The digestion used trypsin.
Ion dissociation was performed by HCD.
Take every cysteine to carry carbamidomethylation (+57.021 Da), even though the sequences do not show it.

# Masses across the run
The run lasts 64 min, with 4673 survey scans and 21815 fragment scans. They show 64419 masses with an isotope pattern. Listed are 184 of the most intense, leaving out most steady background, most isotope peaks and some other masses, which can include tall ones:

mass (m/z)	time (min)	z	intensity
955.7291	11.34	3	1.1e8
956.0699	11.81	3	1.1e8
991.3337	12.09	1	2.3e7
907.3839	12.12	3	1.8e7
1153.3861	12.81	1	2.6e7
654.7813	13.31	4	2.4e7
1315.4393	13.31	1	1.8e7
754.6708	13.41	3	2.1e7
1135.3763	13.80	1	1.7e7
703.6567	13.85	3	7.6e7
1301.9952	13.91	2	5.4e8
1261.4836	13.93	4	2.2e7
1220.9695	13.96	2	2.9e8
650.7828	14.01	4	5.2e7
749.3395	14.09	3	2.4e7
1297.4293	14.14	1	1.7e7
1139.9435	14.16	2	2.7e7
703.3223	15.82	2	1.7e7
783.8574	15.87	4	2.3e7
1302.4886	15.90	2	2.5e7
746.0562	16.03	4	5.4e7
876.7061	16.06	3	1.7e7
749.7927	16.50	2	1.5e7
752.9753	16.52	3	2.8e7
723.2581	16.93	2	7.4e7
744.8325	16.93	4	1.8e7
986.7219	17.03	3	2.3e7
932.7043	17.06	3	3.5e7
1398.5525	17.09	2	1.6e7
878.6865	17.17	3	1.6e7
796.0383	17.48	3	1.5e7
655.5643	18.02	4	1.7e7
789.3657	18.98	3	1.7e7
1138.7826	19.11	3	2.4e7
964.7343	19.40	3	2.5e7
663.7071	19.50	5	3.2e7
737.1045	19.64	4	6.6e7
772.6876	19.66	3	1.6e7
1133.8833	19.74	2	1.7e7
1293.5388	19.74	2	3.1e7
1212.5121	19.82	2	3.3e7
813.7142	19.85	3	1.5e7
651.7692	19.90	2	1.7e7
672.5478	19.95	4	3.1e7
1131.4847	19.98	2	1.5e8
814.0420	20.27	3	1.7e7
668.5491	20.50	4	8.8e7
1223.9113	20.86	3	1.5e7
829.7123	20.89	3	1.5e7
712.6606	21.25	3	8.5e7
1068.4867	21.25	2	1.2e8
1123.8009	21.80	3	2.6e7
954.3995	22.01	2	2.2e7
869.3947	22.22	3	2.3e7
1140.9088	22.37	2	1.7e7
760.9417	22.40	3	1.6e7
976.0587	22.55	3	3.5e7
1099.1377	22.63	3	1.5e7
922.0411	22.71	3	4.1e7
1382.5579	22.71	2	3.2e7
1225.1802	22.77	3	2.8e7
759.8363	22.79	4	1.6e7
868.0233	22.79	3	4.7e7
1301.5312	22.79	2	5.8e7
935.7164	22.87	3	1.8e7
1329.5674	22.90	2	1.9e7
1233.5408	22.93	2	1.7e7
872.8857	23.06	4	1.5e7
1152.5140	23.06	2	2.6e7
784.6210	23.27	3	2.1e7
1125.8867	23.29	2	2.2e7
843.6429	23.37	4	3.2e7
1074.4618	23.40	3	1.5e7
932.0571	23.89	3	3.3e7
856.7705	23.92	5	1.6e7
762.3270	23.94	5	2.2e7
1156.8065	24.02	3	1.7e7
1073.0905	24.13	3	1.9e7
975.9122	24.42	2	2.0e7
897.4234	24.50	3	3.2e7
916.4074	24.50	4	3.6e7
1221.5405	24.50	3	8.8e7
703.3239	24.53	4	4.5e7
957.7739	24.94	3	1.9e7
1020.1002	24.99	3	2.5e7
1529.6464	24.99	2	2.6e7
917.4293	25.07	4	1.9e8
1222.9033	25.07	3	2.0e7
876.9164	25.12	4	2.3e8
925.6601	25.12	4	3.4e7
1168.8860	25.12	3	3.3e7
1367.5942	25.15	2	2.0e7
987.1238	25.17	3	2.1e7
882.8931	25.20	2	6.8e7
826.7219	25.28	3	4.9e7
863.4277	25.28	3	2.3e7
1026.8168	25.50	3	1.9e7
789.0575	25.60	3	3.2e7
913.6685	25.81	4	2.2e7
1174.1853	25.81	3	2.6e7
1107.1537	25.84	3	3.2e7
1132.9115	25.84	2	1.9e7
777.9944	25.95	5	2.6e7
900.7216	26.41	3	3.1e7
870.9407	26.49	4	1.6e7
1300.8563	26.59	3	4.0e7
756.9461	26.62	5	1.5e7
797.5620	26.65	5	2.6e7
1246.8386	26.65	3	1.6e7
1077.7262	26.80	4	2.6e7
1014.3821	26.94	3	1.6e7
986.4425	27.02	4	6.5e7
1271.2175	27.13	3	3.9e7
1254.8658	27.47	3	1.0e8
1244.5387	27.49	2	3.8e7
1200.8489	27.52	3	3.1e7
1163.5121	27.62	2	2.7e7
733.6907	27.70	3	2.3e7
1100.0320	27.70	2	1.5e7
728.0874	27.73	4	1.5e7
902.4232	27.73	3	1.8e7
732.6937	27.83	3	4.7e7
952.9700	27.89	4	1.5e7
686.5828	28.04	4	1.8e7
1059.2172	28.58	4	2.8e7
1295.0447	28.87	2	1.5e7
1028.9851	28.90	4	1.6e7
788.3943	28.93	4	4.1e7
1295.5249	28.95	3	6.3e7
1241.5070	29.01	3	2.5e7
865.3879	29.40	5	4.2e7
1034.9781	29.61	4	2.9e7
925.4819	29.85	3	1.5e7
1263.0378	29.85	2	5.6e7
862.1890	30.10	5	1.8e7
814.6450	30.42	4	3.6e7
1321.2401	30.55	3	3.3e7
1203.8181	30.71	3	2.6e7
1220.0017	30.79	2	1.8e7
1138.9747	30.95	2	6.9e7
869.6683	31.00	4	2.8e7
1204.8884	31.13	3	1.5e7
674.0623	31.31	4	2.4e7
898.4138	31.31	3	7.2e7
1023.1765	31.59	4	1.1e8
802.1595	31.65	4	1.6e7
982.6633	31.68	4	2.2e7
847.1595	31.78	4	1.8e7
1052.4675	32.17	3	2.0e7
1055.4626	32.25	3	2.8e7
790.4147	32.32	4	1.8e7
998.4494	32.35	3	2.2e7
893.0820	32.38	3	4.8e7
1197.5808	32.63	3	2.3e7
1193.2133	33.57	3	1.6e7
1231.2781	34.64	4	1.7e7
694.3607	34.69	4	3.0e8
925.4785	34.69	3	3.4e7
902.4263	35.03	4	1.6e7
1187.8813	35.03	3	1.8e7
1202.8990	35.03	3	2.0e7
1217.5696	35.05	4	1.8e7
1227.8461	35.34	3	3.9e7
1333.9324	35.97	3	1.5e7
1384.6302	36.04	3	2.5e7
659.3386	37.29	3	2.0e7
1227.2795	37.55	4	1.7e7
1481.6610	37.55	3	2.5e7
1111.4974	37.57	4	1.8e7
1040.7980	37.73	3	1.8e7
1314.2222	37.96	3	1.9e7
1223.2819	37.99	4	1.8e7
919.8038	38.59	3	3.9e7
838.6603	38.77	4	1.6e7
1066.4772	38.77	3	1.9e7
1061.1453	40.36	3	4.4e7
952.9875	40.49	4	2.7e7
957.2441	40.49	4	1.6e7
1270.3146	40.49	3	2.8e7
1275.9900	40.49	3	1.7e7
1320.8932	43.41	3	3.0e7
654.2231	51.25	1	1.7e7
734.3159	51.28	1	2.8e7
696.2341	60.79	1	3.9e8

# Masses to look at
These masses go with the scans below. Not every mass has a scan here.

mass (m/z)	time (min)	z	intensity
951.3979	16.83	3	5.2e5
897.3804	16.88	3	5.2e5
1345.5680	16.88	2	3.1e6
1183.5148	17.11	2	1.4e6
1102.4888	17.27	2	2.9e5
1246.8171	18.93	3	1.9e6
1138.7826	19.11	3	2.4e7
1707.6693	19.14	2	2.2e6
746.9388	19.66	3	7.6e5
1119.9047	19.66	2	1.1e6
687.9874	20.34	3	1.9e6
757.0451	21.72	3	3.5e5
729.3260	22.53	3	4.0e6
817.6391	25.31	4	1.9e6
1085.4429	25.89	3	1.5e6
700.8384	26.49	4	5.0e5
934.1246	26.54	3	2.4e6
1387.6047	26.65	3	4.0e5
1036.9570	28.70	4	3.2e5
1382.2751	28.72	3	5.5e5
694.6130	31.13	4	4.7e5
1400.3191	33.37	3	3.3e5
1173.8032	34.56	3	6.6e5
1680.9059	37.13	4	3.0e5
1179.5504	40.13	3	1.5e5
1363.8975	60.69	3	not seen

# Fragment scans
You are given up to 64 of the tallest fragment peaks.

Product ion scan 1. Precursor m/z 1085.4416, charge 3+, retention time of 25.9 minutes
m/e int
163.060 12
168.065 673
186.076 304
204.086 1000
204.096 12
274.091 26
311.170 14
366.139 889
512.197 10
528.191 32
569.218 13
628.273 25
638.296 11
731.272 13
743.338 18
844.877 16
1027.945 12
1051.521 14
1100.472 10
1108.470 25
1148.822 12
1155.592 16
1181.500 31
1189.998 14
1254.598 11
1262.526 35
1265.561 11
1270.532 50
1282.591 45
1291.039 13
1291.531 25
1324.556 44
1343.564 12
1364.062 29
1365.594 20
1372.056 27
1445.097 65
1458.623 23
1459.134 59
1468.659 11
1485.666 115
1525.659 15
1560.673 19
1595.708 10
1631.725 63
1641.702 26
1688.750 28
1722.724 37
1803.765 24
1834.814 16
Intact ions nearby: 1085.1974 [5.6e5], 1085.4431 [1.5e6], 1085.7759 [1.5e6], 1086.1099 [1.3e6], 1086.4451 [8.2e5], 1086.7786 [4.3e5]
Top candidate: CAPVN(HexNAc5Hex5Fuc1)ISCYAK (confidence 90%)
Fragment assignments:
y5	628.273
y9	1051.521
b6-NH3	638.296
oxonium HexNAc-2H2O	168.065
oxonium HexNAc-H2O	186.076
oxonium HexNAc	204.086
oxonium HexHexNAc	366.139
oxonium HexHexNAcFuc	512.197
oxonium Hex2HexNAc	528.191
Y1²⁺	743.338
Y2²⁺	844.877
Y0	1282.591
Y1	1485.666
Y1+Fuc	1631.725
Y2	1688.750
Y2+Fuc	1834.814
internal-PVN	311.170

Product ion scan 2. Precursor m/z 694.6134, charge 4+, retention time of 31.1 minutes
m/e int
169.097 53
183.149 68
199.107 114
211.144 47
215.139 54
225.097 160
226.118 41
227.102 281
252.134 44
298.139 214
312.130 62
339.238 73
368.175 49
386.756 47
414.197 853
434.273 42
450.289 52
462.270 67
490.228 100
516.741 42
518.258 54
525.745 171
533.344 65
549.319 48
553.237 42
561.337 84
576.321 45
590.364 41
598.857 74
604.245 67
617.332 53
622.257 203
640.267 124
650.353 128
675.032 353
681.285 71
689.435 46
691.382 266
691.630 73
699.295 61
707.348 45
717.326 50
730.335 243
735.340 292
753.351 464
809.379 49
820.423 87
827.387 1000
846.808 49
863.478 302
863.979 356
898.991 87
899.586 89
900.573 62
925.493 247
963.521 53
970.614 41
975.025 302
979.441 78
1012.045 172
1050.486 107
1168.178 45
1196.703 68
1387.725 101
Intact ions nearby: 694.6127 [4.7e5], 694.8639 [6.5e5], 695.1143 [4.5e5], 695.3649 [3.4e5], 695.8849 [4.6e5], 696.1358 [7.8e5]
Top candidate: SHSGPSSLPEAPLKPPGPLVPPDQQDK (confidence 99%)
Fragment assignments:
y4	518.258
y6	730.335
y7	827.387
y7²⁺	414.197
y13	1387.725
y16²⁺	863.478
y17²⁺	898.991
y18²⁺	963.521
y19²⁺	1012.045
y19³⁺	675.032
b2	225.097
b3	312.130
b6	553.237
b7	640.267
b8	753.351
b10	979.441
b10²⁺	490.228
b11	1050.486
b11²⁺	525.745
b17²⁺	820.423
b19²⁺	925.493
b19³⁺	617.332
b20²⁺	975.025
b20³⁺	650.353
y7-H2O	809.379
b7-H2O	622.257
b8-H2O	735.340
b8-H2O²⁺	368.175
b11-H2O²⁺	516.741
internal-AP	169.097
internal-LP-CO	183.149
internal-PE-CO	199.107
internal-LP	211.144
internal-PE	227.102
internal-PPG	252.134
internal-PEA	298.139
internal-PLK	339.238
internal-PPGPL	462.270
internal-PLKPP	533.344
internal-PPGPLV	561.337
internal-PLKPPG	590.364
internal-PPDQQD	681.285
y16²⁺ 13C	863.979

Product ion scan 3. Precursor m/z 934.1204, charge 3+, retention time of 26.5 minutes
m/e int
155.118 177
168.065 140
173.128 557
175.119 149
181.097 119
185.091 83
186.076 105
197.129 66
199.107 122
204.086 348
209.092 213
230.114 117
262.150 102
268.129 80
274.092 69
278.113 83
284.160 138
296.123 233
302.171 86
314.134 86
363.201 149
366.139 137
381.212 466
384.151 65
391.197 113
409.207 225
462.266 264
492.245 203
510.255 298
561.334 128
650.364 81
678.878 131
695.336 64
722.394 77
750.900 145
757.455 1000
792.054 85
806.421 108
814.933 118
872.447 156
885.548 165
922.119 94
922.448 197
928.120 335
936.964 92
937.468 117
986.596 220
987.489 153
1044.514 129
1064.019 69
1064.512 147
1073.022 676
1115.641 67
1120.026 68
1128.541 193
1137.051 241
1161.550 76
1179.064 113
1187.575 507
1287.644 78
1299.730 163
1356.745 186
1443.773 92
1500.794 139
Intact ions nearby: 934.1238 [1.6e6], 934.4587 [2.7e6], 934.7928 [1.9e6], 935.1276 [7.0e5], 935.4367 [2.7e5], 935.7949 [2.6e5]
Top candidate: EPSITQGNTEDQGSGPSETKPVVSISR (confidence 99%)
Fragment assignments:
y1	175.119
y2	262.150
y4	462.266
y5	561.334
y7	757.455
y8	885.548
y9	986.596
y10	1115.641
y12	1299.730
y12²⁺	650.364
y13	1356.745
y13²⁺	678.878
y14	1443.773
y14²⁺	722.394
y15	1500.794
y15²⁺	750.900
y16²⁺	814.933
y17²⁺	872.447
y18²⁺	936.964
y19²⁺	987.489
y20²⁺	1044.514
y21²⁺	1073.022
y22²⁺	1137.051
y23²⁺	1187.575
y25²⁺	1287.644
b3	314.134
y16-NH3²⁺	806.421
y21-H2O²⁺	1064.019
y21-NH3²⁺	1064.512
y22-NH3²⁺	1128.541
y23-NH3²⁺	1179.064
b2-H2O	209.092
b3-H2O	296.123
b4-H2O	409.207
b5-H2O	510.255
b7-H2O	695.336
a2	199.107
precursor-H2O³⁺	928.120
internal-PS	185.091
internal-PV	197.129
internal-TQ	230.114
internal-SIT-H2O	284.160
internal-SIT	302.171
y18²⁺ 13C	937.468

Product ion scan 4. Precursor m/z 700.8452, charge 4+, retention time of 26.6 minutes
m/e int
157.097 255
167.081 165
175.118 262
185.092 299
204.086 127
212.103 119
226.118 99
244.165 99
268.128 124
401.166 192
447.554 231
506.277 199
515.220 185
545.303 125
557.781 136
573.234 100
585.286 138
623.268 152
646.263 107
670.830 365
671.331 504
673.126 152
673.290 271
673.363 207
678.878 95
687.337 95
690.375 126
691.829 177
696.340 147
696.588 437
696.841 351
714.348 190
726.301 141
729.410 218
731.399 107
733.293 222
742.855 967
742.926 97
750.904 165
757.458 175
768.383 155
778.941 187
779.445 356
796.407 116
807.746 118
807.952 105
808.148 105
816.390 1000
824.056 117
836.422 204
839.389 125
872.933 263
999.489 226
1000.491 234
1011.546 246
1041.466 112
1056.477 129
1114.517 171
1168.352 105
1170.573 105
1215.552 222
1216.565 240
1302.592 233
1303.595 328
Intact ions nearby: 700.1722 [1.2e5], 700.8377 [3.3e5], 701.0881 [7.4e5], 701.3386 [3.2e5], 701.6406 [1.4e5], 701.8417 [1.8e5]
Top candidate: AMKPPGGESSNLFGSPEEATPSSRPNR (confidence 90%)
Fragment assignments:
y1	175.118
y10²⁺	557.781
y12²⁺	670.830
y12³⁺	447.554
y13²⁺	714.348
y14²⁺	742.855
y15²⁺	816.390
y16²⁺	872.933
y24³⁺	824.056
b11	1056.477
b12²⁺	585.286
y7-NH3	796.407
precursor-H2O⁴⁺	696.340
precursor-NH3⁴⁺	696.588
internal-PGG	212.103
y12²⁺ 13C	671.331
precursor-NH3⁴⁺ 13C	696.841

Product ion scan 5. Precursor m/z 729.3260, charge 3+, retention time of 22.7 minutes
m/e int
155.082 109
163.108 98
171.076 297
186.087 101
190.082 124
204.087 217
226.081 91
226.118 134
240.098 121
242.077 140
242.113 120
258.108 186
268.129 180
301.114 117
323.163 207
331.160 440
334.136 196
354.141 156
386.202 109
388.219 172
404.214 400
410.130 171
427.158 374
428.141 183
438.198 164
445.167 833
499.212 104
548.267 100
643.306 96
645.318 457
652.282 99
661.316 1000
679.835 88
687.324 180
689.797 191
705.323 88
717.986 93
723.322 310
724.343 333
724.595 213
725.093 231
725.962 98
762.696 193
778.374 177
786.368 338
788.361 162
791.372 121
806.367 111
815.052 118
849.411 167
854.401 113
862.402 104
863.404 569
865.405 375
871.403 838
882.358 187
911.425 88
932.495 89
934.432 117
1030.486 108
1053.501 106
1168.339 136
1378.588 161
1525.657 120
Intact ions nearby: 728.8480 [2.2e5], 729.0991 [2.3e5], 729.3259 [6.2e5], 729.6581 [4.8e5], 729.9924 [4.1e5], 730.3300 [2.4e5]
Top candidate: unidentified

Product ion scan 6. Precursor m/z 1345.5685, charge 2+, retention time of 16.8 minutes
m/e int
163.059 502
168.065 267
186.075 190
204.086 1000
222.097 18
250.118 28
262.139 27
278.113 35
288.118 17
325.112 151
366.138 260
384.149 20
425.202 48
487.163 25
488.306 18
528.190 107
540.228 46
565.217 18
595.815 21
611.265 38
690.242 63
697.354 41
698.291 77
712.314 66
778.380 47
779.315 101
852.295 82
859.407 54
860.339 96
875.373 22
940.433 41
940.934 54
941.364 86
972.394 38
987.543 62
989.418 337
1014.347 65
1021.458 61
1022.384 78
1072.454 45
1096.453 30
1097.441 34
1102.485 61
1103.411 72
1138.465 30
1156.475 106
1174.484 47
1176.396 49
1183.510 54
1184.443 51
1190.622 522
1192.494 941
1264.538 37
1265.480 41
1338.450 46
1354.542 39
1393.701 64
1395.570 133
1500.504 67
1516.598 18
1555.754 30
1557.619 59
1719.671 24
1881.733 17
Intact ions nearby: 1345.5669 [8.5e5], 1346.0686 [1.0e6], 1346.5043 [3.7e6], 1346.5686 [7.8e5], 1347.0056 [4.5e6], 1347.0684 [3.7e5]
Top candidate: unknown

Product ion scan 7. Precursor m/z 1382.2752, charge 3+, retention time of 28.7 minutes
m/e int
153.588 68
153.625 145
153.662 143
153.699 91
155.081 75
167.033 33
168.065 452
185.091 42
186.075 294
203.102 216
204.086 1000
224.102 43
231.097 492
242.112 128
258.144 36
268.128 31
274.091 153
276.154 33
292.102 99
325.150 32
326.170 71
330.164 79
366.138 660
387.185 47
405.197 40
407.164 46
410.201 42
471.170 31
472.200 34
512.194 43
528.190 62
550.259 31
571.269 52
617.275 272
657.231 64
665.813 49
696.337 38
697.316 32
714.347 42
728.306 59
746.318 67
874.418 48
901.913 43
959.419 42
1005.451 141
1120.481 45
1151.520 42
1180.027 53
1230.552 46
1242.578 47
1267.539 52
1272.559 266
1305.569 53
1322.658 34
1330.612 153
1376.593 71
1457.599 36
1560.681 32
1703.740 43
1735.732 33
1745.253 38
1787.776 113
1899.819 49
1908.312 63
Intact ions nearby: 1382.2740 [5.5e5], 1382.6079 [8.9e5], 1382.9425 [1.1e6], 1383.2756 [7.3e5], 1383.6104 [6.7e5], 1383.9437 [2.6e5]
Top candidate: TEVPGSPAGTEGNCQEATGPSTVDTQNEPLDMKEPDEEK (confidence 90%)
Fragment assignments:
y2	276.154
y3	405.197
y3²⁺	203.102
y5	617.275
y6	746.318
y7	874.418
y8	1005.451
y9	1120.481
y11	1330.612
y11²⁺	665.813
y15²⁺	901.913
y16²⁺	959.419
y20²⁺	1151.520
y21²⁺	1180.027
y22²⁺	1230.552
y33²⁺	1787.776
y36²⁺	1908.312
y37³⁺	1305.569
b2	231.097
b3	330.164
b6	571.269
y2-H2O	258.144
y3-H2O	387.185
y6-H2O	728.306
y16-H2O	1899.819
precursor-NH3³⁺	1376.593
internal-PGS-H2O	224.102
internal-PGS	242.112
internal-EVP	326.170
internal-PGSPA	410.201
internal-EPDE	471.170
internal-PLDMKE	714.347

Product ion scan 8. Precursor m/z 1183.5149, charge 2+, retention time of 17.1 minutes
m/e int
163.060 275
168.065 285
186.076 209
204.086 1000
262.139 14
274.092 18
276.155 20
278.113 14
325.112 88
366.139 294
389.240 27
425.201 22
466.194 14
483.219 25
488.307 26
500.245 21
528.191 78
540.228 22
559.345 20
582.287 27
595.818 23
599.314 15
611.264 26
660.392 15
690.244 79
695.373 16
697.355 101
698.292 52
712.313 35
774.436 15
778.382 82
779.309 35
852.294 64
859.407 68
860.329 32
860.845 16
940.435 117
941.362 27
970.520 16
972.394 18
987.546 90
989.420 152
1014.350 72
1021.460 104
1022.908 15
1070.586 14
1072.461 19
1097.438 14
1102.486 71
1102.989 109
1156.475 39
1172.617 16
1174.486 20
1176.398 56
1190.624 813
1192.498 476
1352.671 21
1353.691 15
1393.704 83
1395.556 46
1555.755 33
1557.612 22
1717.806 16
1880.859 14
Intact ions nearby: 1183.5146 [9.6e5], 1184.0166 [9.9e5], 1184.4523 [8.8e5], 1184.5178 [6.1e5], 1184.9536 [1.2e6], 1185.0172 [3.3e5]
Top candidate: VN(HexNAc2Hex6)NTAVIEK (confidence 90%)
Fragment assignments:
y2	276.155
y3	389.240
y4	488.307
y5	559.345
y6	660.392
y7	774.436
b5	500.245
b6	599.314
b5-NH3	483.219
b6-NH3	582.287
b7-NH3	695.373
oxonium HexNAc-2H2O	168.065
oxonium HexNAc-H2O	186.076
oxonium HexNAc	204.086
oxonium HexHexNAc	366.139
oxonium Hex2HexNAc	528.191
Y1²⁺	595.818
Y2²⁺	697.355
Y3²⁺	778.382
Y4²⁺	859.407
Y5²⁺	940.435
Y0	987.546
Y1	1190.624
Y2	1393.704
Y3	1555.755
Y4	1717.806

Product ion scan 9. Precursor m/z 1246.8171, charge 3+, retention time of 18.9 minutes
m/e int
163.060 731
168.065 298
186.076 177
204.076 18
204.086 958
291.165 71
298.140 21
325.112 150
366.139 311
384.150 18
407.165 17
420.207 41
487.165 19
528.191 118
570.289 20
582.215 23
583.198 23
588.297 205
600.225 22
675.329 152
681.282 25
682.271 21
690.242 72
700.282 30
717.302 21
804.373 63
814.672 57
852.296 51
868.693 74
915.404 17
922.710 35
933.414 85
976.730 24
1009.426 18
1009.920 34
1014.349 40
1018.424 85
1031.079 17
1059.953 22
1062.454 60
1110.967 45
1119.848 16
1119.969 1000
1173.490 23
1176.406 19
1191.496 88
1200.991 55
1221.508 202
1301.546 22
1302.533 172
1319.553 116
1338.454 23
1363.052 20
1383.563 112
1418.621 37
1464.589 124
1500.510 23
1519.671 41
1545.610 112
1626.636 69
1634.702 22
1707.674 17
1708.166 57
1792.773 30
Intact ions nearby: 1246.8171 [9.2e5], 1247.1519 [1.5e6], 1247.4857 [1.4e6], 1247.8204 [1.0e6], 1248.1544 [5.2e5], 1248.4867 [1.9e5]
Top candidate: EN(HexNAc2Hex8)GTDTVQEEEESPAEGSK (confidence 90%)
Fragment assignments:
y3	291.165
y4	420.207
y6	588.297
y7	675.329
y8	804.373
y9	933.414
y10	1062.454
y11	1191.496
y12	1319.553
y13	1418.621
y14	1519.671
y15	1634.702
y17	1792.773
b7	717.302
b14	1545.610
y6-H2O	570.289
y9-H2O	915.404
y11-H2O	1173.490
y12-H2O	1301.546
y12-NH3	1302.533
b4-H2O	384.150
b6-H2O	600.225
b7-NH3	700.282
oxonium HexNAc-2H2O	168.065
oxonium HexNAc-H2O	186.076
oxonium HexNAc	204.086
oxonium HexHexNAc	366.139
oxonium Hex2HexNAc	528.191
Y2³⁺	814.672
Y3³⁺	868.693
Y4³⁺	922.710
Y5³⁺	976.730
Y0²⁺	1018.424
Y1²⁺	1119.969
Y2²⁺	1221.508
Y4²⁺	1383.563
Y5²⁺	1464.589
internal-PAE	298.140

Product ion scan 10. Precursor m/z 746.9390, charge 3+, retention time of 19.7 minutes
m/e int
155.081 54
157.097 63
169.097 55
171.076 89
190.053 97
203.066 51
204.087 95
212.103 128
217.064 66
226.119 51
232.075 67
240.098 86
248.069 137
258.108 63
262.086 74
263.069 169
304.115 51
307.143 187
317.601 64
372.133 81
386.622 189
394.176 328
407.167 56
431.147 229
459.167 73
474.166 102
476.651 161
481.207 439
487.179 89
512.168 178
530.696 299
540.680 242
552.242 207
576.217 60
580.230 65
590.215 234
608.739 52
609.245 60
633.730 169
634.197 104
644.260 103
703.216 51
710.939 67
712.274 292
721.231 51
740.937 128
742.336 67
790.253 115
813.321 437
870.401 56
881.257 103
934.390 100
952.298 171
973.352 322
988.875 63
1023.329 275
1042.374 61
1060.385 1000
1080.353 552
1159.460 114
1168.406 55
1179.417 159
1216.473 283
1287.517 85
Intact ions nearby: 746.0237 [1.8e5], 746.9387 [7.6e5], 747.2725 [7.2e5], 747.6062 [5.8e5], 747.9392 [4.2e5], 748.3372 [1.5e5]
Top candidate: M(ox)DPNCSCAAGVSCTCASSCK (confidence 99%)
Fragment assignments:
y2	307.143
y3	394.176
y4	481.207
y5	552.242
y6	712.274
y7	813.321
y7²⁺	407.167
y8	973.352
y8²⁺	487.179
y9	1060.385
y9²⁺	530.696
y10	1159.460
y10²⁺	580.230
y11	1216.473
y11²⁺	608.739
y12	1287.517
y12²⁺	644.260
y18²⁺	988.875
b2	263.069
b4	474.166
b5	634.197
b6	721.231
b7	881.257
b8	952.298
b9	1023.329
b10	1080.353
b11	1179.417
y9-H2O	1042.374
b6-H2O	703.216
precursor-H2O³⁺	740.937
internal-GV	157.097
internal-PN	212.103
internal-CA	232.075
internal-CS	248.069
internal-CT	262.086
internal-PNC	372.133
internal-PNCS	459.167
y11²⁺ 13C	609.245

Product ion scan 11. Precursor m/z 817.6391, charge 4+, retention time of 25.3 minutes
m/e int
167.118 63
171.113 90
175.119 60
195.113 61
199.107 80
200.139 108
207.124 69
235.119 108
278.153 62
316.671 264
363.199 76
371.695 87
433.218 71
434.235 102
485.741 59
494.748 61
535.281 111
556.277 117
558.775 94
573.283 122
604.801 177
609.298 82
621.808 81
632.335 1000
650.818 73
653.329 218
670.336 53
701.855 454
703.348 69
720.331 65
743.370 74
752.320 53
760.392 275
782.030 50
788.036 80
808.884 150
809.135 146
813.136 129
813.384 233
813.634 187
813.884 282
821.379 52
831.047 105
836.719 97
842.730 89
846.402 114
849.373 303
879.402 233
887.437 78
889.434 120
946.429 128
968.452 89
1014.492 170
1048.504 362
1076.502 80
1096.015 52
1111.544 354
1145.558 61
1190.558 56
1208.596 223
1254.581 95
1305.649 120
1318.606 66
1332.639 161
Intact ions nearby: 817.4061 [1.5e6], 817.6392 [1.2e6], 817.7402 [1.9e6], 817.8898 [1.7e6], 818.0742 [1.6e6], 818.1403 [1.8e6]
Top candidate: PTPHPTGAQTQTTFTTHMPSASTEQPTATSR (confidence 99%)
Fragment assignments:
y1	175.119
y3	363.199
y4	434.235
y5	535.281
y6	632.335
y6²⁺	316.671
y7	760.392
y8	889.434
y13	1332.639
y20²⁺	1076.502
b2	199.107
b4	433.218
b9	887.437
b10²⁺	494.748
b11²⁺	558.775
b12²⁺	609.298
b18²⁺	968.452
b21²⁺	1096.015
b24²⁺	1254.581
b24³⁺	836.719
b25²⁺	1318.606
b25³⁺	879.402
y7-NH3	743.370
y7-H2O²⁺	371.695
b3-H2O	278.153
b7-H2O	670.336
b10-H2O²⁺	485.741
b13-H2O²⁺	650.818
a2	171.113
precursor-H2O⁴⁺	813.136
precursor-NH3⁴⁺	813.384
internal-PH-CO	207.124
internal-PH	235.119
precursor-NH3⁴⁺ 13C	813.634
precursor-NH3⁴⁺ 13C2	813.884

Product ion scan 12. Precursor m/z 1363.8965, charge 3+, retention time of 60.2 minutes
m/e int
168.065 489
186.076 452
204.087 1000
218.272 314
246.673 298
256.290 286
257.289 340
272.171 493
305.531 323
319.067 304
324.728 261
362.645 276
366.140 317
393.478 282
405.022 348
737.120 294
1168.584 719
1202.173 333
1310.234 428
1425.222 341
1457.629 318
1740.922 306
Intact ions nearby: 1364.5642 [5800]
Top candidate: unknown

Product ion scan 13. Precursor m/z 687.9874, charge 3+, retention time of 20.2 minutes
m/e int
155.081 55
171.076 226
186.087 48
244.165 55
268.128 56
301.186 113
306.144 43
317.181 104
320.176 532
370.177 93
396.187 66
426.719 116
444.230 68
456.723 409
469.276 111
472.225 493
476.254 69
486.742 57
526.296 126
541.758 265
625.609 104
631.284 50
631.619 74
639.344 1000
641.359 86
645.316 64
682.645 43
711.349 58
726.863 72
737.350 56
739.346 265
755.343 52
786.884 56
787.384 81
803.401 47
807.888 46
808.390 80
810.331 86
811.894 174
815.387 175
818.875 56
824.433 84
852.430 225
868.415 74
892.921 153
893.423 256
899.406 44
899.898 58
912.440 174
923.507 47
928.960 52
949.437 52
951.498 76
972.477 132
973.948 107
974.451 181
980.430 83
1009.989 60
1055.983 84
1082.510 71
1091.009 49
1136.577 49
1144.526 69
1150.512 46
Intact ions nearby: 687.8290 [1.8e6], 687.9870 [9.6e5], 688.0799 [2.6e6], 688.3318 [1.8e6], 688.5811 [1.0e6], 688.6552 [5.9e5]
Top candidate: GLP(ox)GPP(ox)GSNGNP(ox)GPP(ox)GPSGSP(ox)GK (confidence 35%)
Fragment assignments:
y3	317.181
y7	645.316
y9	815.387
y10	912.440
y10²⁺	456.723
y12	1082.510
y12²⁺	541.758
y21³⁺	631.284
b13	1150.512
y21³⁺ 13C	631.619

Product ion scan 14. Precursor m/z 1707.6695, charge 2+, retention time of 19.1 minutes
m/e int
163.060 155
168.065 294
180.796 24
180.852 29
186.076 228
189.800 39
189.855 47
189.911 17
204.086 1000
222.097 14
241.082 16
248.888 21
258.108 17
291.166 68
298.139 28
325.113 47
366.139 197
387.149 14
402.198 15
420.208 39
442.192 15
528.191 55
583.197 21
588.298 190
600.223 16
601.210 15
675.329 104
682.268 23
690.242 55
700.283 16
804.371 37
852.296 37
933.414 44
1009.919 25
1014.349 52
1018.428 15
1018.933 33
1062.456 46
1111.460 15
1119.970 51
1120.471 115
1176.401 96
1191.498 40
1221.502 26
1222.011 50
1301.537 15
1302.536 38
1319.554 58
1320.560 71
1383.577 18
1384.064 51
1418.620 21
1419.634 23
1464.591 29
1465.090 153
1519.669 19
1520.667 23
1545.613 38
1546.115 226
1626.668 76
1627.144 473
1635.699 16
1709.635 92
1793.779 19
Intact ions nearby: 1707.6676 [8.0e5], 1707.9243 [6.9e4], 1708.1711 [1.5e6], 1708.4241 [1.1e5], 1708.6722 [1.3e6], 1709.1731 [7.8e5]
Top candidate: EN(HexNAc2Hex6)GTDTVQEEEESPAEGSK (confidence 90%)
Fragment assignments:
y3	291.166
y4	420.208
y6	588.298
y7	675.329
y8	804.371
y9	933.414
y10	1062.456
y11	1191.498
y12	1319.554
y13	1418.620
y14	1519.669
b14	1545.613
y4-H2O	402.198
y12-H2O	1301.537
y12-NH3	1302.536
b6-H2O	600.223
b6-NH3	601.210
b7-NH3	700.283
oxonium HexNAc-2H2O	168.065
oxonium HexNAc-H2O	186.076
oxonium HexNAc	204.086
oxonium HexHexNAc	366.139
oxonium Hex2HexNAc	528.191
Y0²⁺	1018.428
Y1²⁺	1119.970
Y2²⁺	1221.502
Y5²⁺	1464.591
internal-QE	258.108
internal-PAE	298.139
internal-QEE	387.149
internal-PAEGS	442.192
Y0²⁺ 13C	1018.933
Y1²⁺ 13C	1120.471
Y2²⁺ 13C	1222.011
y12 13C	1320.560
y13 13C	1419.634
y14 13C	1520.667

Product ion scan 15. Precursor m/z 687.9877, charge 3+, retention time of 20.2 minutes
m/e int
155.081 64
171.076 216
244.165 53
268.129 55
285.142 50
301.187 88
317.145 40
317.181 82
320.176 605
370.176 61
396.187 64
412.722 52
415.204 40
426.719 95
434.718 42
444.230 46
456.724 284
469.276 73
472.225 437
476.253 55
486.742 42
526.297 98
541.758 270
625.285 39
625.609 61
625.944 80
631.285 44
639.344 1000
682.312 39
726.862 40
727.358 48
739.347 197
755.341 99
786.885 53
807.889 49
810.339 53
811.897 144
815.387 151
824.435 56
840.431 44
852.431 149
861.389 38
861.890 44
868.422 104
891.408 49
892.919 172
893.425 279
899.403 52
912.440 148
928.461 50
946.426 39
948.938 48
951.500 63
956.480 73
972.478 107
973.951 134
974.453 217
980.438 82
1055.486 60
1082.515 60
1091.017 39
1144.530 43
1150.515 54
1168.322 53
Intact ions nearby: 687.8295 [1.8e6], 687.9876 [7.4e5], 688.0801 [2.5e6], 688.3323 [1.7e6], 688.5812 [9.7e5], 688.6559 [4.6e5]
Top candidate: GLP(ox)GPP(ox)GSNGNP(ox)GPP(ox)GPSGSP(ox)GK (confidence 30%)
Fragment assignments:
y3	317.181
y9	815.387
y10	912.440
y10²⁺	456.724
y12	1082.515
y12²⁺	541.758
y19²⁺	861.389
y21²⁺	946.426
y21³⁺	631.285
b11	980.438
b13	1150.515
precursor-NH3³⁺	682.312
y19²⁺ 13C	861.890

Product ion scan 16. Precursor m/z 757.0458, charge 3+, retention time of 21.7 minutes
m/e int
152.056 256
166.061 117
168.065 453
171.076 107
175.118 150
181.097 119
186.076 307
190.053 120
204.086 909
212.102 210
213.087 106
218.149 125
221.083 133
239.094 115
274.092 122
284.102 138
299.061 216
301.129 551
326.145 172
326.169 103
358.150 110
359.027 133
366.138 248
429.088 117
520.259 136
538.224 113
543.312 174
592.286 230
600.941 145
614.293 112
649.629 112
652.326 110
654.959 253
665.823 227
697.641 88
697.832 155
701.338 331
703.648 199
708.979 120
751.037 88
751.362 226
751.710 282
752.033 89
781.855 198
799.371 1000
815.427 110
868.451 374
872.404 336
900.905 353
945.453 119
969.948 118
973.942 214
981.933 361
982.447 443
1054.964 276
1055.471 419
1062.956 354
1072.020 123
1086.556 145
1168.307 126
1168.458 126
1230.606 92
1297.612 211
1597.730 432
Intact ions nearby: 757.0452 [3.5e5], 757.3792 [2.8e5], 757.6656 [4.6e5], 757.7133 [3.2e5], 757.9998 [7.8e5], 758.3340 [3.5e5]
Top candidate: KPNTVSTSHSGSFAPNNPDLAK (confidence 90%)
Fragment assignments:
y2	218.149
y5	543.312
y8	868.451
y10	1086.556
y12	1230.606
b8	815.427
b10²⁺	520.259
b12²⁺	592.286
b13²⁺	665.823
b14²⁺	701.338
b19²⁺	969.948
precursor-H2O³⁺	751.037
precursor-NH3³⁺	751.362

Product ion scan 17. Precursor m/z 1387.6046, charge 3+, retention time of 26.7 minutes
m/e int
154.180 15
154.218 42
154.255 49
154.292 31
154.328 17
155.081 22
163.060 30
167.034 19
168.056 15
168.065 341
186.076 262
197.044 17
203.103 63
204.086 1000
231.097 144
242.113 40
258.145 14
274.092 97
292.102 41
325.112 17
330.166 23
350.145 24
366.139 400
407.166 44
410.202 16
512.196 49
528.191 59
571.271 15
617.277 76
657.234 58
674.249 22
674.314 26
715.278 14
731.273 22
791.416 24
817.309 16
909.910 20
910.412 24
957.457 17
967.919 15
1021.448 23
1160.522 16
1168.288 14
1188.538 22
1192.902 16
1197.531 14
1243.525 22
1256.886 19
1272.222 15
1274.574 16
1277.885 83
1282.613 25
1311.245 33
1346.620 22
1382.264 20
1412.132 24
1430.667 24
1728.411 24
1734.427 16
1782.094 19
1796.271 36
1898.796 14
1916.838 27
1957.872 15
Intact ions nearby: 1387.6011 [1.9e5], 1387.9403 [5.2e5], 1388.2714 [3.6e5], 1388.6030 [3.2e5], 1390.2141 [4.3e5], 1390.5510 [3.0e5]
Against scan 7, the neutral mass is about 15.99 Da heavier. The peaks in common include scan 7's b2, b3, b6, y3²⁺ and y5. Moved by the same mass, divided by the ion's charge: that scan's y8 to 1021.448, y11 to 1346.620, y15²⁺ to 909.910.
Top candidate: TEVPGSPAGTEGNCQEATGPSTVDTQNEPLDM(ox)KEPDEEK (confidence 60%)
Fragment assignments:
y3²⁺	203.103
y5	617.277
y8	1021.448
y11	1346.620
y15²⁺	909.910
y36³⁺	1277.885
b2	231.097
b3	330.166
b6	571.271
b13	1197.531
y2-H2O	258.145
y8-CH4SO	957.457
y11-CH4SO	1282.613
y15²⁺ 13C	910.412

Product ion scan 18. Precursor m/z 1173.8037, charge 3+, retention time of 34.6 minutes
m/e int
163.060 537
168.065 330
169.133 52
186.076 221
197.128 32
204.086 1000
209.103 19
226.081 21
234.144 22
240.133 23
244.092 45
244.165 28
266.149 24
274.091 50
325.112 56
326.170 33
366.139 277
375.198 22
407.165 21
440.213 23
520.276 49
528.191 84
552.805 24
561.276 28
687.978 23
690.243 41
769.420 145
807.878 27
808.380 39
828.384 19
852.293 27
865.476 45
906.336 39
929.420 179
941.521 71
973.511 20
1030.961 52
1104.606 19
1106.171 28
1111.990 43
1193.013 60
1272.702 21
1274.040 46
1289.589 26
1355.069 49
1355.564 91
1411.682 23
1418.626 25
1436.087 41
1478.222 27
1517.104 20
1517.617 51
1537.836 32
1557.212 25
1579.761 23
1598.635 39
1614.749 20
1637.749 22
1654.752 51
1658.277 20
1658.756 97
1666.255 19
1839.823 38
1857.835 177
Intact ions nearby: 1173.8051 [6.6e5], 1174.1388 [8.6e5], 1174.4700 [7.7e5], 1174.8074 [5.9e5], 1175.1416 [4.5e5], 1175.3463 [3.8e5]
Top candidate: ENPVEFDSLFNESK, glycosylated (about 1865 Da of glycan, composition uncertain) (confidence 90%)
Fragment assignments:
y2	234.144
y12	1411.682
b2	244.092
b4	440.213
b2-H2O	226.081
oxonium HexNAc-2H2O	168.065
oxonium HexNAc-H2O	186.076
oxonium HexNAc	204.086
oxonium HexHexNAc	366.139
oxonium Hex2HexNAc	528.191
Y1²⁺	929.420
Y2²⁺	1030.961
Y3²⁺	1111.990
Y4²⁺	1193.013
Y5²⁺	1274.040
Y0	1654.752
Y1	1857.835
internal-PV-CO	169.133
internal-PV	197.128
internal-PVE	326.170

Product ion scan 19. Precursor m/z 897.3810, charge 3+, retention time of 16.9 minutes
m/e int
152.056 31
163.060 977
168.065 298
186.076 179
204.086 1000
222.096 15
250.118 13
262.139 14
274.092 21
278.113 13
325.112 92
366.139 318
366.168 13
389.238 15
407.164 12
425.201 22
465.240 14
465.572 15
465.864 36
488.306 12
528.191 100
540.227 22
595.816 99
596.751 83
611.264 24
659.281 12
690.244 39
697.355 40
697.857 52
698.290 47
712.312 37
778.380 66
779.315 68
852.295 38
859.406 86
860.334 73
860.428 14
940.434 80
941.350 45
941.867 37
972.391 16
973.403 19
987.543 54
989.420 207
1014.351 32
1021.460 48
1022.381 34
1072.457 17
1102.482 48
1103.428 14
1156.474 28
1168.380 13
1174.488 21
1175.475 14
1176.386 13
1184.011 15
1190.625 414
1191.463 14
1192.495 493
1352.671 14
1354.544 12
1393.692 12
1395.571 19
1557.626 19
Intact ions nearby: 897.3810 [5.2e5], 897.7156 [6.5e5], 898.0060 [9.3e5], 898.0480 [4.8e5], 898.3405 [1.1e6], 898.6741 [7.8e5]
Top candidate: VN(HexNAc2Hex8)NTAVIEK (confidence 90%)
Fragment assignments:
y3	389.238
y4	488.306
oxonium HexNAc-2H2O	168.065
oxonium HexNAc-H2O	186.076
oxonium HexNAc	204.086
oxonium HexHexNAc	366.139
Y2³⁺	465.240
oxonium Hex2HexNAc	528.191
Y1²⁺	595.816
Y2²⁺	697.355
Y3²⁺	778.380
Y4²⁺	859.406
Y5²⁺	940.434
Y0	987.543
Y1	1190.625
Y2	1393.692
Y2³⁺ 13C	465.572
Y2²⁺ 13C	697.857

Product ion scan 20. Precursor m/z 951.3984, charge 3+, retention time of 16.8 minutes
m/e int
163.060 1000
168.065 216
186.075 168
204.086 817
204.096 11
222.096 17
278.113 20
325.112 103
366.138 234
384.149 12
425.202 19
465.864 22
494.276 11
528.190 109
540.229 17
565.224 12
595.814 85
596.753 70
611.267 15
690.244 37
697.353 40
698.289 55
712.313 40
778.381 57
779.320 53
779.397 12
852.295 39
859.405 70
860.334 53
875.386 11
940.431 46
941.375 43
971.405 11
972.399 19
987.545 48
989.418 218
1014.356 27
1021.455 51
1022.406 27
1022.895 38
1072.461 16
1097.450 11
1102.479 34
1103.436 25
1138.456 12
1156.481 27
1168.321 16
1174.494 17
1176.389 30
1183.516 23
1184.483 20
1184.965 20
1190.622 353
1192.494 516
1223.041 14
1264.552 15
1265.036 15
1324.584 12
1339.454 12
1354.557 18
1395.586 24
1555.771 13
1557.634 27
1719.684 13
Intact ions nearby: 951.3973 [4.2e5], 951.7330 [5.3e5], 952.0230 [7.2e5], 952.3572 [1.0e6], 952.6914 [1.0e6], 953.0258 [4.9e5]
Top candidate: not identified

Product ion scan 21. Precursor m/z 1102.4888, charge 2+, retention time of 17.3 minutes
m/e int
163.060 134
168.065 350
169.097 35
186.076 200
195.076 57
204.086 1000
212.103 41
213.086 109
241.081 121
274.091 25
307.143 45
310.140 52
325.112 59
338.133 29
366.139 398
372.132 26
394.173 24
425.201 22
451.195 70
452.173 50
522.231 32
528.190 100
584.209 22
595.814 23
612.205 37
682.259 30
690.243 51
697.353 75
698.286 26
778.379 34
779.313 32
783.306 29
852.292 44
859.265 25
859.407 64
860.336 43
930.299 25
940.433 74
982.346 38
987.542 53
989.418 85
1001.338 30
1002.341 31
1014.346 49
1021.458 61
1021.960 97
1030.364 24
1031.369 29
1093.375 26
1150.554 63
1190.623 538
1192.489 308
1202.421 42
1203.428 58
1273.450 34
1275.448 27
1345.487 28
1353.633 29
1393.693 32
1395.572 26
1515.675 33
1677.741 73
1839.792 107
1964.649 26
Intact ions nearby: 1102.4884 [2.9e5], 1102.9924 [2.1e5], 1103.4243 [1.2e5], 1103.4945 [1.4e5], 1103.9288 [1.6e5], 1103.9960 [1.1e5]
Top candidate: no peptide assigned

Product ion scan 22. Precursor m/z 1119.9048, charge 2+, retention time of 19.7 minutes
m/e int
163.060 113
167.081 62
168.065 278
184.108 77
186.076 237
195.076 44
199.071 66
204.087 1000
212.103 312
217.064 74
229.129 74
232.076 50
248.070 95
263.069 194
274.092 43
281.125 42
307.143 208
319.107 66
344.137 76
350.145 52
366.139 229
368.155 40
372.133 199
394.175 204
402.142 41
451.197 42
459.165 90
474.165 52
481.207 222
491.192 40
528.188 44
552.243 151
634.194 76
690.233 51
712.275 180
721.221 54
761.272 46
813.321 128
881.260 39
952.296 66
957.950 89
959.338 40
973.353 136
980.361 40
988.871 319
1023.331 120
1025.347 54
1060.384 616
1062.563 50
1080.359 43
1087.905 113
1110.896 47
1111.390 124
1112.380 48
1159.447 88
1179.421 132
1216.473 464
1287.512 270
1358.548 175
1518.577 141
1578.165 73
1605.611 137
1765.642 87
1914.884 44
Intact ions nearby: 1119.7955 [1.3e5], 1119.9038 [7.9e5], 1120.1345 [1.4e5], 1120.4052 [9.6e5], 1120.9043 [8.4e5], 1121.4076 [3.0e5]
Same neutral mass as scan 10, at another charge and at about the same time. The peaks in common include that scan's y6, y7, y8, y9, y10, y11, y12 and y18²⁺.
Top candidate: M(ox)DPNCSCAAGVSCTCASSCK (confidence 99%)
Fragment assignments:
y2	307.143
y3	394.175
y4	481.207
y5	552.243
y6	712.275
y7	813.321
y8	973.353
y9	1060.384
y10	1159.447
y11	1216.473
y12	1287.512
y13	1358.548
y14	1518.577
y15	1605.611
y16	1765.642
y18²⁺	988.871
b2	263.069
b4	474.165
b5	634.194
b6	721.221
b7	881.260
b8	952.296
b9	1023.331
b10	1080.359
b11	1179.421
y18-NH3²⁺	980.361
b2-CH4SO	199.071
b9-CH4SO	959.338
precursor-CH4SO²⁺	1087.905
precursor-H2O²⁺	1110.896
precursor-NH3²⁺	1111.390
internal-PN-CO	184.108
internal-PN	212.103
internal-CA	232.076
internal-CS	248.070
internal-SCA	319.107
internal-PNC	372.133
internal-PNCS	459.165
internal-PNCSCA	690.233

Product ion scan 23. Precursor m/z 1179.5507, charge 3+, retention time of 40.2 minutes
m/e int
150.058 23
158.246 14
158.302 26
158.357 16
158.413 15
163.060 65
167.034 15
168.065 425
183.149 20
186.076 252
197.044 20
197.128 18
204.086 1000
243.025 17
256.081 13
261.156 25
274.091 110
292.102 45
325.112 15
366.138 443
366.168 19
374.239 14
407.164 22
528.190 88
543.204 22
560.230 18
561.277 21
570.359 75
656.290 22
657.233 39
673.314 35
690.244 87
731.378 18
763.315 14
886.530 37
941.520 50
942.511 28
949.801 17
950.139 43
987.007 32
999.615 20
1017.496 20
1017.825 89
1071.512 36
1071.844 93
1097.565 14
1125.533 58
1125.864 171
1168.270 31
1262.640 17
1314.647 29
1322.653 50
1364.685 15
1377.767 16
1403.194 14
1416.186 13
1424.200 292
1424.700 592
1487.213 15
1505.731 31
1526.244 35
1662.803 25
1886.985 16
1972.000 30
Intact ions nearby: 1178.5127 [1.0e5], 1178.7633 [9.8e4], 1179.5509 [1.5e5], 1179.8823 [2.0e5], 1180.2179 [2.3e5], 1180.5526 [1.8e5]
Top candidate: TSQENISFETMYDVLSTKPVLNK, glycosylated (about 892 Da of glycan, composition uncertain) (confidence 90%)
Fragment assignments:
y2	261.156
y3	374.239
y5	570.359
y8	886.530
y9	999.615
y17	1972.000
b5	560.230
b6	673.314
b5-NH3	543.204
b6-NH3	656.290
oxonium HexNAc-2H2O	168.065
oxonium HexNAc-H2O	186.076
oxonium HexNAc	204.086
oxonium HexHexNAc	366.138
oxonium Hex2HexNAc	528.190
Y1³⁺	949.801
Y2³⁺	1017.496
Y3³⁺	1071.512
Y4³⁺	1125.533
Y0²⁺	1322.653
Y1²⁺	1424.200
internal-PV	197.128
Y1³⁺ 13C	950.139
Y3³⁺ 13C	1071.844
Y4³⁺ 13C	1125.864
Y1²⁺ 13C	1424.700

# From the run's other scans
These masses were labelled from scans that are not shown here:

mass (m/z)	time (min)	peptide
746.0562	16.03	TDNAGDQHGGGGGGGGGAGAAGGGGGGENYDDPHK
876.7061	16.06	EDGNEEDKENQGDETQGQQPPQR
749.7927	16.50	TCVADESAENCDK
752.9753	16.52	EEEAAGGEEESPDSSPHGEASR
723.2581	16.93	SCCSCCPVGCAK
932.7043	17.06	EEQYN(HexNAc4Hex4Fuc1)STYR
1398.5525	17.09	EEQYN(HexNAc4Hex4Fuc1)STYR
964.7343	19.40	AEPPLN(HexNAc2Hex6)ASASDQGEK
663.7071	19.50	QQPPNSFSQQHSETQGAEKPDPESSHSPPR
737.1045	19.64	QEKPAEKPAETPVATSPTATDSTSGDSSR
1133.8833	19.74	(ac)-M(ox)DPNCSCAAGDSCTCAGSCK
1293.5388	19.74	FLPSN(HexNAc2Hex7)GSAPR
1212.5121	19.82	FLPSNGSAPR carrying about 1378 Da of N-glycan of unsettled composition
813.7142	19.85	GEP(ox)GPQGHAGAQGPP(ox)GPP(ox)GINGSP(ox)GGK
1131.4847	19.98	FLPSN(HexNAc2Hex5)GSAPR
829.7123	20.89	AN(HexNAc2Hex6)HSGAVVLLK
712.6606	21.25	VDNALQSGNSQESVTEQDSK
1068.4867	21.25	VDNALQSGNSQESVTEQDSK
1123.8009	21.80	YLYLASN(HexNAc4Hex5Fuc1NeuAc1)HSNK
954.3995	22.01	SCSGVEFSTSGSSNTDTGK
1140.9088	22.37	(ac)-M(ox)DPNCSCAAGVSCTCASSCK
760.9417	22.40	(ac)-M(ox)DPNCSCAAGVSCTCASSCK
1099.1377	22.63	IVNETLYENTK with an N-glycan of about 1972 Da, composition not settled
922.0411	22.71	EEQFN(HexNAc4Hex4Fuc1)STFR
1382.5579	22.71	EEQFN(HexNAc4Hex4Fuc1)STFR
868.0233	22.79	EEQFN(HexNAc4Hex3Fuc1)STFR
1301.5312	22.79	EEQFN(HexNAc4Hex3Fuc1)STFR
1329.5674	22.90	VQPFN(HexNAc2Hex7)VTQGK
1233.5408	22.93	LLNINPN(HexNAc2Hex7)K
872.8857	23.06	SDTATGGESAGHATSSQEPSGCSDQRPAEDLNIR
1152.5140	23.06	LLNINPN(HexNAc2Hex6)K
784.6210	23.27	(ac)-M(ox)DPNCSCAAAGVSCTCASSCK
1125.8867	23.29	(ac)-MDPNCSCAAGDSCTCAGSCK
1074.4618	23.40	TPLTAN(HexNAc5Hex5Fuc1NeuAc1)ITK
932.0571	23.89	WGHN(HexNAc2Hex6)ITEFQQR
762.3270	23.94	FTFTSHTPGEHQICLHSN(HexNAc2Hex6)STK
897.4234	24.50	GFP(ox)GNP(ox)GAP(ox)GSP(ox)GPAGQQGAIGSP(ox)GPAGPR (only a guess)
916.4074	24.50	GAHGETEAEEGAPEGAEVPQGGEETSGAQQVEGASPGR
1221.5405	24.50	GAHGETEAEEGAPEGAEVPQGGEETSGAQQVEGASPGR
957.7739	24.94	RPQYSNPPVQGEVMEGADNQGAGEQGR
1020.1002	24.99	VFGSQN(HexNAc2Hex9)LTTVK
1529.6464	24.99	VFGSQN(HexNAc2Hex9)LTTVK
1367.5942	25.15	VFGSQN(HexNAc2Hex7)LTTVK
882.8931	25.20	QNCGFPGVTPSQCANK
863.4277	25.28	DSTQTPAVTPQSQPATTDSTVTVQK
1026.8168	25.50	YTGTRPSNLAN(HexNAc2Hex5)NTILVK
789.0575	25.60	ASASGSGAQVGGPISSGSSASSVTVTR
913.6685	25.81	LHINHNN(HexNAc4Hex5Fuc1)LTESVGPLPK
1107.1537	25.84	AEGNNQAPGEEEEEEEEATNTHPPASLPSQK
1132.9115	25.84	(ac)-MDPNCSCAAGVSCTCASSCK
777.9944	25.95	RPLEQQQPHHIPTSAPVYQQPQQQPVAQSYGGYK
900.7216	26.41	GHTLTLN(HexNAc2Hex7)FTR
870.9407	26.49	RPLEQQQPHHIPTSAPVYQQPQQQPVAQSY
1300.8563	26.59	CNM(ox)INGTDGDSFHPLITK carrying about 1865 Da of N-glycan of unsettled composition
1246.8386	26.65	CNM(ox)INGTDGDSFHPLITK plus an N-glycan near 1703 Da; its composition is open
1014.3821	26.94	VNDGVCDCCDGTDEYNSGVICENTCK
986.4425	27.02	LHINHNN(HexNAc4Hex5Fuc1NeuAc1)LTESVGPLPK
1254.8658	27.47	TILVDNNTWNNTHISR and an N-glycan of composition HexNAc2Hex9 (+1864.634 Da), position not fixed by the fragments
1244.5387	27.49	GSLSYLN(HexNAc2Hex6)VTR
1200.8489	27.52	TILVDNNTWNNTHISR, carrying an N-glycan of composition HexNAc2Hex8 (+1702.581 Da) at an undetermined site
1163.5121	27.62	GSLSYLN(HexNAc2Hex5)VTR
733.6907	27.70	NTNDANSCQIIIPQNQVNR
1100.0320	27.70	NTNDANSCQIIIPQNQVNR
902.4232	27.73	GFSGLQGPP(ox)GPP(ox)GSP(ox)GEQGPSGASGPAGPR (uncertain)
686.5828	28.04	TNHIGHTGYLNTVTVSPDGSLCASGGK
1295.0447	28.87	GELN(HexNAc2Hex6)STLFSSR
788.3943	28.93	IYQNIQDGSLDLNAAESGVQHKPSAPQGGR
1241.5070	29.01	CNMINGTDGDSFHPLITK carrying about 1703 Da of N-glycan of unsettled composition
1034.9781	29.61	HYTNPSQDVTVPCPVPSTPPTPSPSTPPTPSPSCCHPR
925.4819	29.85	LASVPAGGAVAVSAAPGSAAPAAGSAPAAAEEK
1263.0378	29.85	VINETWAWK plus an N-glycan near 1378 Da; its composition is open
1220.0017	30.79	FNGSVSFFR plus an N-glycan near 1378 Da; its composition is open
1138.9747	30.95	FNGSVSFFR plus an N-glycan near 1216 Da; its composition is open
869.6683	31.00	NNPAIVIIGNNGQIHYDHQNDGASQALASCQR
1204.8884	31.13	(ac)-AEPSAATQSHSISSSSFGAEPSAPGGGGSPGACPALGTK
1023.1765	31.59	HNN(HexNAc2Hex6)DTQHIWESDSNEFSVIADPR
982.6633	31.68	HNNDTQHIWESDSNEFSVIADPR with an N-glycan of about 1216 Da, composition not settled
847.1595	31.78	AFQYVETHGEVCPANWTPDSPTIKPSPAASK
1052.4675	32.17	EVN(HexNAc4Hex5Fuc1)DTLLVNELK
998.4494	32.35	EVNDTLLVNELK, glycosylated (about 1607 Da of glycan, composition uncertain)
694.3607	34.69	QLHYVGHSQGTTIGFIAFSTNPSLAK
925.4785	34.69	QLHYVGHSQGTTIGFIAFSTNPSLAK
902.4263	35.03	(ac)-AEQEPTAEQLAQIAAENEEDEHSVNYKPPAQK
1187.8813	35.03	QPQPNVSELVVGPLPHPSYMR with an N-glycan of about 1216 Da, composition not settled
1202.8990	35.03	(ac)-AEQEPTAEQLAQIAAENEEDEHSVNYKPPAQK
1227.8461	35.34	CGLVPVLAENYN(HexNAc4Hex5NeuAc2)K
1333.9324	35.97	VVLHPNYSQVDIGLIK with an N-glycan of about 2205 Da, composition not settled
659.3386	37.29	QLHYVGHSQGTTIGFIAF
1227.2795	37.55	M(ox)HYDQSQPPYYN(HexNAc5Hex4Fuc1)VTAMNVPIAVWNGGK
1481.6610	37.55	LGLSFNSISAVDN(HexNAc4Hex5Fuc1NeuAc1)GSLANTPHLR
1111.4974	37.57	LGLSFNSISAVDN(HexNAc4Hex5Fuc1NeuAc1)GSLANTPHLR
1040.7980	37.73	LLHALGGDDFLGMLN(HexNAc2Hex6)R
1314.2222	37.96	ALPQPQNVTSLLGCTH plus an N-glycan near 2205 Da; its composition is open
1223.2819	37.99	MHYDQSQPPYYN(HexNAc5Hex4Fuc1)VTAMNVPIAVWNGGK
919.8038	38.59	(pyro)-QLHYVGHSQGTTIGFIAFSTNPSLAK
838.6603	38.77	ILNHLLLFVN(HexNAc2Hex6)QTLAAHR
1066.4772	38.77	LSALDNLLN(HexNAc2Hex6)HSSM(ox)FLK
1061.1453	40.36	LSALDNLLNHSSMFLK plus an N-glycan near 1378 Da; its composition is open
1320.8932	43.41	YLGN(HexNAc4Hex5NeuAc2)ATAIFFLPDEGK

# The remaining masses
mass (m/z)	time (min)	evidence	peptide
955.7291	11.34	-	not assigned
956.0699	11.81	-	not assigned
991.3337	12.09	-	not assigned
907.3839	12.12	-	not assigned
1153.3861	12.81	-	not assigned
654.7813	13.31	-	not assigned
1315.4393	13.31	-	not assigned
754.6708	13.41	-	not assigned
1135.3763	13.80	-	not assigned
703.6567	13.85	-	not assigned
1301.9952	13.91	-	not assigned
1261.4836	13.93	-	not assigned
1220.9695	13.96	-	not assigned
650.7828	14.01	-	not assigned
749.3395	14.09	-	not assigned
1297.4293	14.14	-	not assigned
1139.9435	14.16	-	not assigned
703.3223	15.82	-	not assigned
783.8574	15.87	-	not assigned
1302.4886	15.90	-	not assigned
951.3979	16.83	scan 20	not assigned
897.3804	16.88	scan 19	VN(HexNAc2Hex8)NTAVIEK
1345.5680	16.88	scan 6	not assigned
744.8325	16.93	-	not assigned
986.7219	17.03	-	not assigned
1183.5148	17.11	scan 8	VN(HexNAc2Hex6)NTAVIEK
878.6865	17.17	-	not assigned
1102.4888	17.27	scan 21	not assigned
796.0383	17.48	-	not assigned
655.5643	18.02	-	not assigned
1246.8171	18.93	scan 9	EN(HexNAc2Hex8)GTDTVQEEEESPAEGSK
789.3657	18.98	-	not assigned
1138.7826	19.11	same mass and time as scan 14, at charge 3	EN(HexNAc2Hex6)GTDTVQEEEESPAEGSK
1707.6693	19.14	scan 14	EN(HexNAc2Hex6)GTDTVQEEEESPAEGSK
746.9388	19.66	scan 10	M(ox)DPNCSCAAGVSCTCASSCK
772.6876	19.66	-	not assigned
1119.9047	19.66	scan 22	M(ox)DPNCSCAAGVSCTCASSCK
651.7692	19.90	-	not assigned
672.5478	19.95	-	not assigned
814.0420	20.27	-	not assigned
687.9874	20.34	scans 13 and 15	GLP(ox)GPP(ox)GSNGNP(ox)GPP(ox)GPSGSP(ox)GK (only a guess)
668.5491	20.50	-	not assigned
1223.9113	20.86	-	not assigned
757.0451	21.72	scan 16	KPNTVSTSHSGSFAPNNPDLAK
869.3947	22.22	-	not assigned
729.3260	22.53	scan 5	not assigned
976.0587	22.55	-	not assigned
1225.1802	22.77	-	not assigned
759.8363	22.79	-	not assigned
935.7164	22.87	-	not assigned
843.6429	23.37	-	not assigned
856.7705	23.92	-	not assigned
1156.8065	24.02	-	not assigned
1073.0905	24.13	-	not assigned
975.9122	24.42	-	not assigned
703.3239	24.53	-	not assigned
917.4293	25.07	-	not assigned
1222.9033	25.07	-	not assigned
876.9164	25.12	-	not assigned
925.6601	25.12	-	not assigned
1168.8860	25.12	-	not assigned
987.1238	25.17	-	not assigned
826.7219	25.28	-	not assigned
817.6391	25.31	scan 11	PTPHPTGAQTQTTFTTHMPSASTEQPTATSR
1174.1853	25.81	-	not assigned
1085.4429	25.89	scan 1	CAPVN(HexNAc5Hex5Fuc1)ISCYAK
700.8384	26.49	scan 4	AMKPPGGESSNLFGSPEEATPSSRPNR
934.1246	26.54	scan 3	EPSITQGNTEDQGSGPSETKPVVSISR
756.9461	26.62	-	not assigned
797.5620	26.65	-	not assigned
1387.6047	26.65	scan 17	TEVPGSPAGTEGNCQEATGPSTVDTQNEPLDM(ox)KEPDEEK (uncertain)
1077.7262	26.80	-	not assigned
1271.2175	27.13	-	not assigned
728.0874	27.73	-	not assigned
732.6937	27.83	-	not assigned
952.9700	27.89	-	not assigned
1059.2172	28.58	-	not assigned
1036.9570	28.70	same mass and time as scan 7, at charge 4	TEVPGSPAGTEGNCQEATGPSTVDTQNEPLDMKEPDEEK
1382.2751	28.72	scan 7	TEVPGSPAGTEGNCQEATGPSTVDTQNEPLDMKEPDEEK
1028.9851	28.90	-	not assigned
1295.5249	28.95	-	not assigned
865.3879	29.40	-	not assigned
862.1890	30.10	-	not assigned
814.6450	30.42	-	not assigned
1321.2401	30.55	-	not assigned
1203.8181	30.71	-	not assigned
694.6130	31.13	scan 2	SHSGPSSLPEAPLKPPGPLVPPDQQDK
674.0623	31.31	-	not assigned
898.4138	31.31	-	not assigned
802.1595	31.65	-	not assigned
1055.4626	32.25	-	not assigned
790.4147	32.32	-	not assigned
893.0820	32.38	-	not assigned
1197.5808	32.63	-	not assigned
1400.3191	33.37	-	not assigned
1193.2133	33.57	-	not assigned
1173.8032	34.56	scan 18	ENPVEFDSLFNESK with an N-glycan of about 1865 Da, composition not settled
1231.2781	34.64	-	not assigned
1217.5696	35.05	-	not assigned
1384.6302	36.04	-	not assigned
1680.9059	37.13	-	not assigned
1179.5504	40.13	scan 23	TSQENISFETMYDVLSTKPVLNK with an N-glycan of about 892 Da, composition not settled
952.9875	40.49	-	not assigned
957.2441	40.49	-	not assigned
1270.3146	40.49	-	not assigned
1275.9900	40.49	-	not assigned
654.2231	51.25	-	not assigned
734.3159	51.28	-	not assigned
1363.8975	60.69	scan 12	not assigned
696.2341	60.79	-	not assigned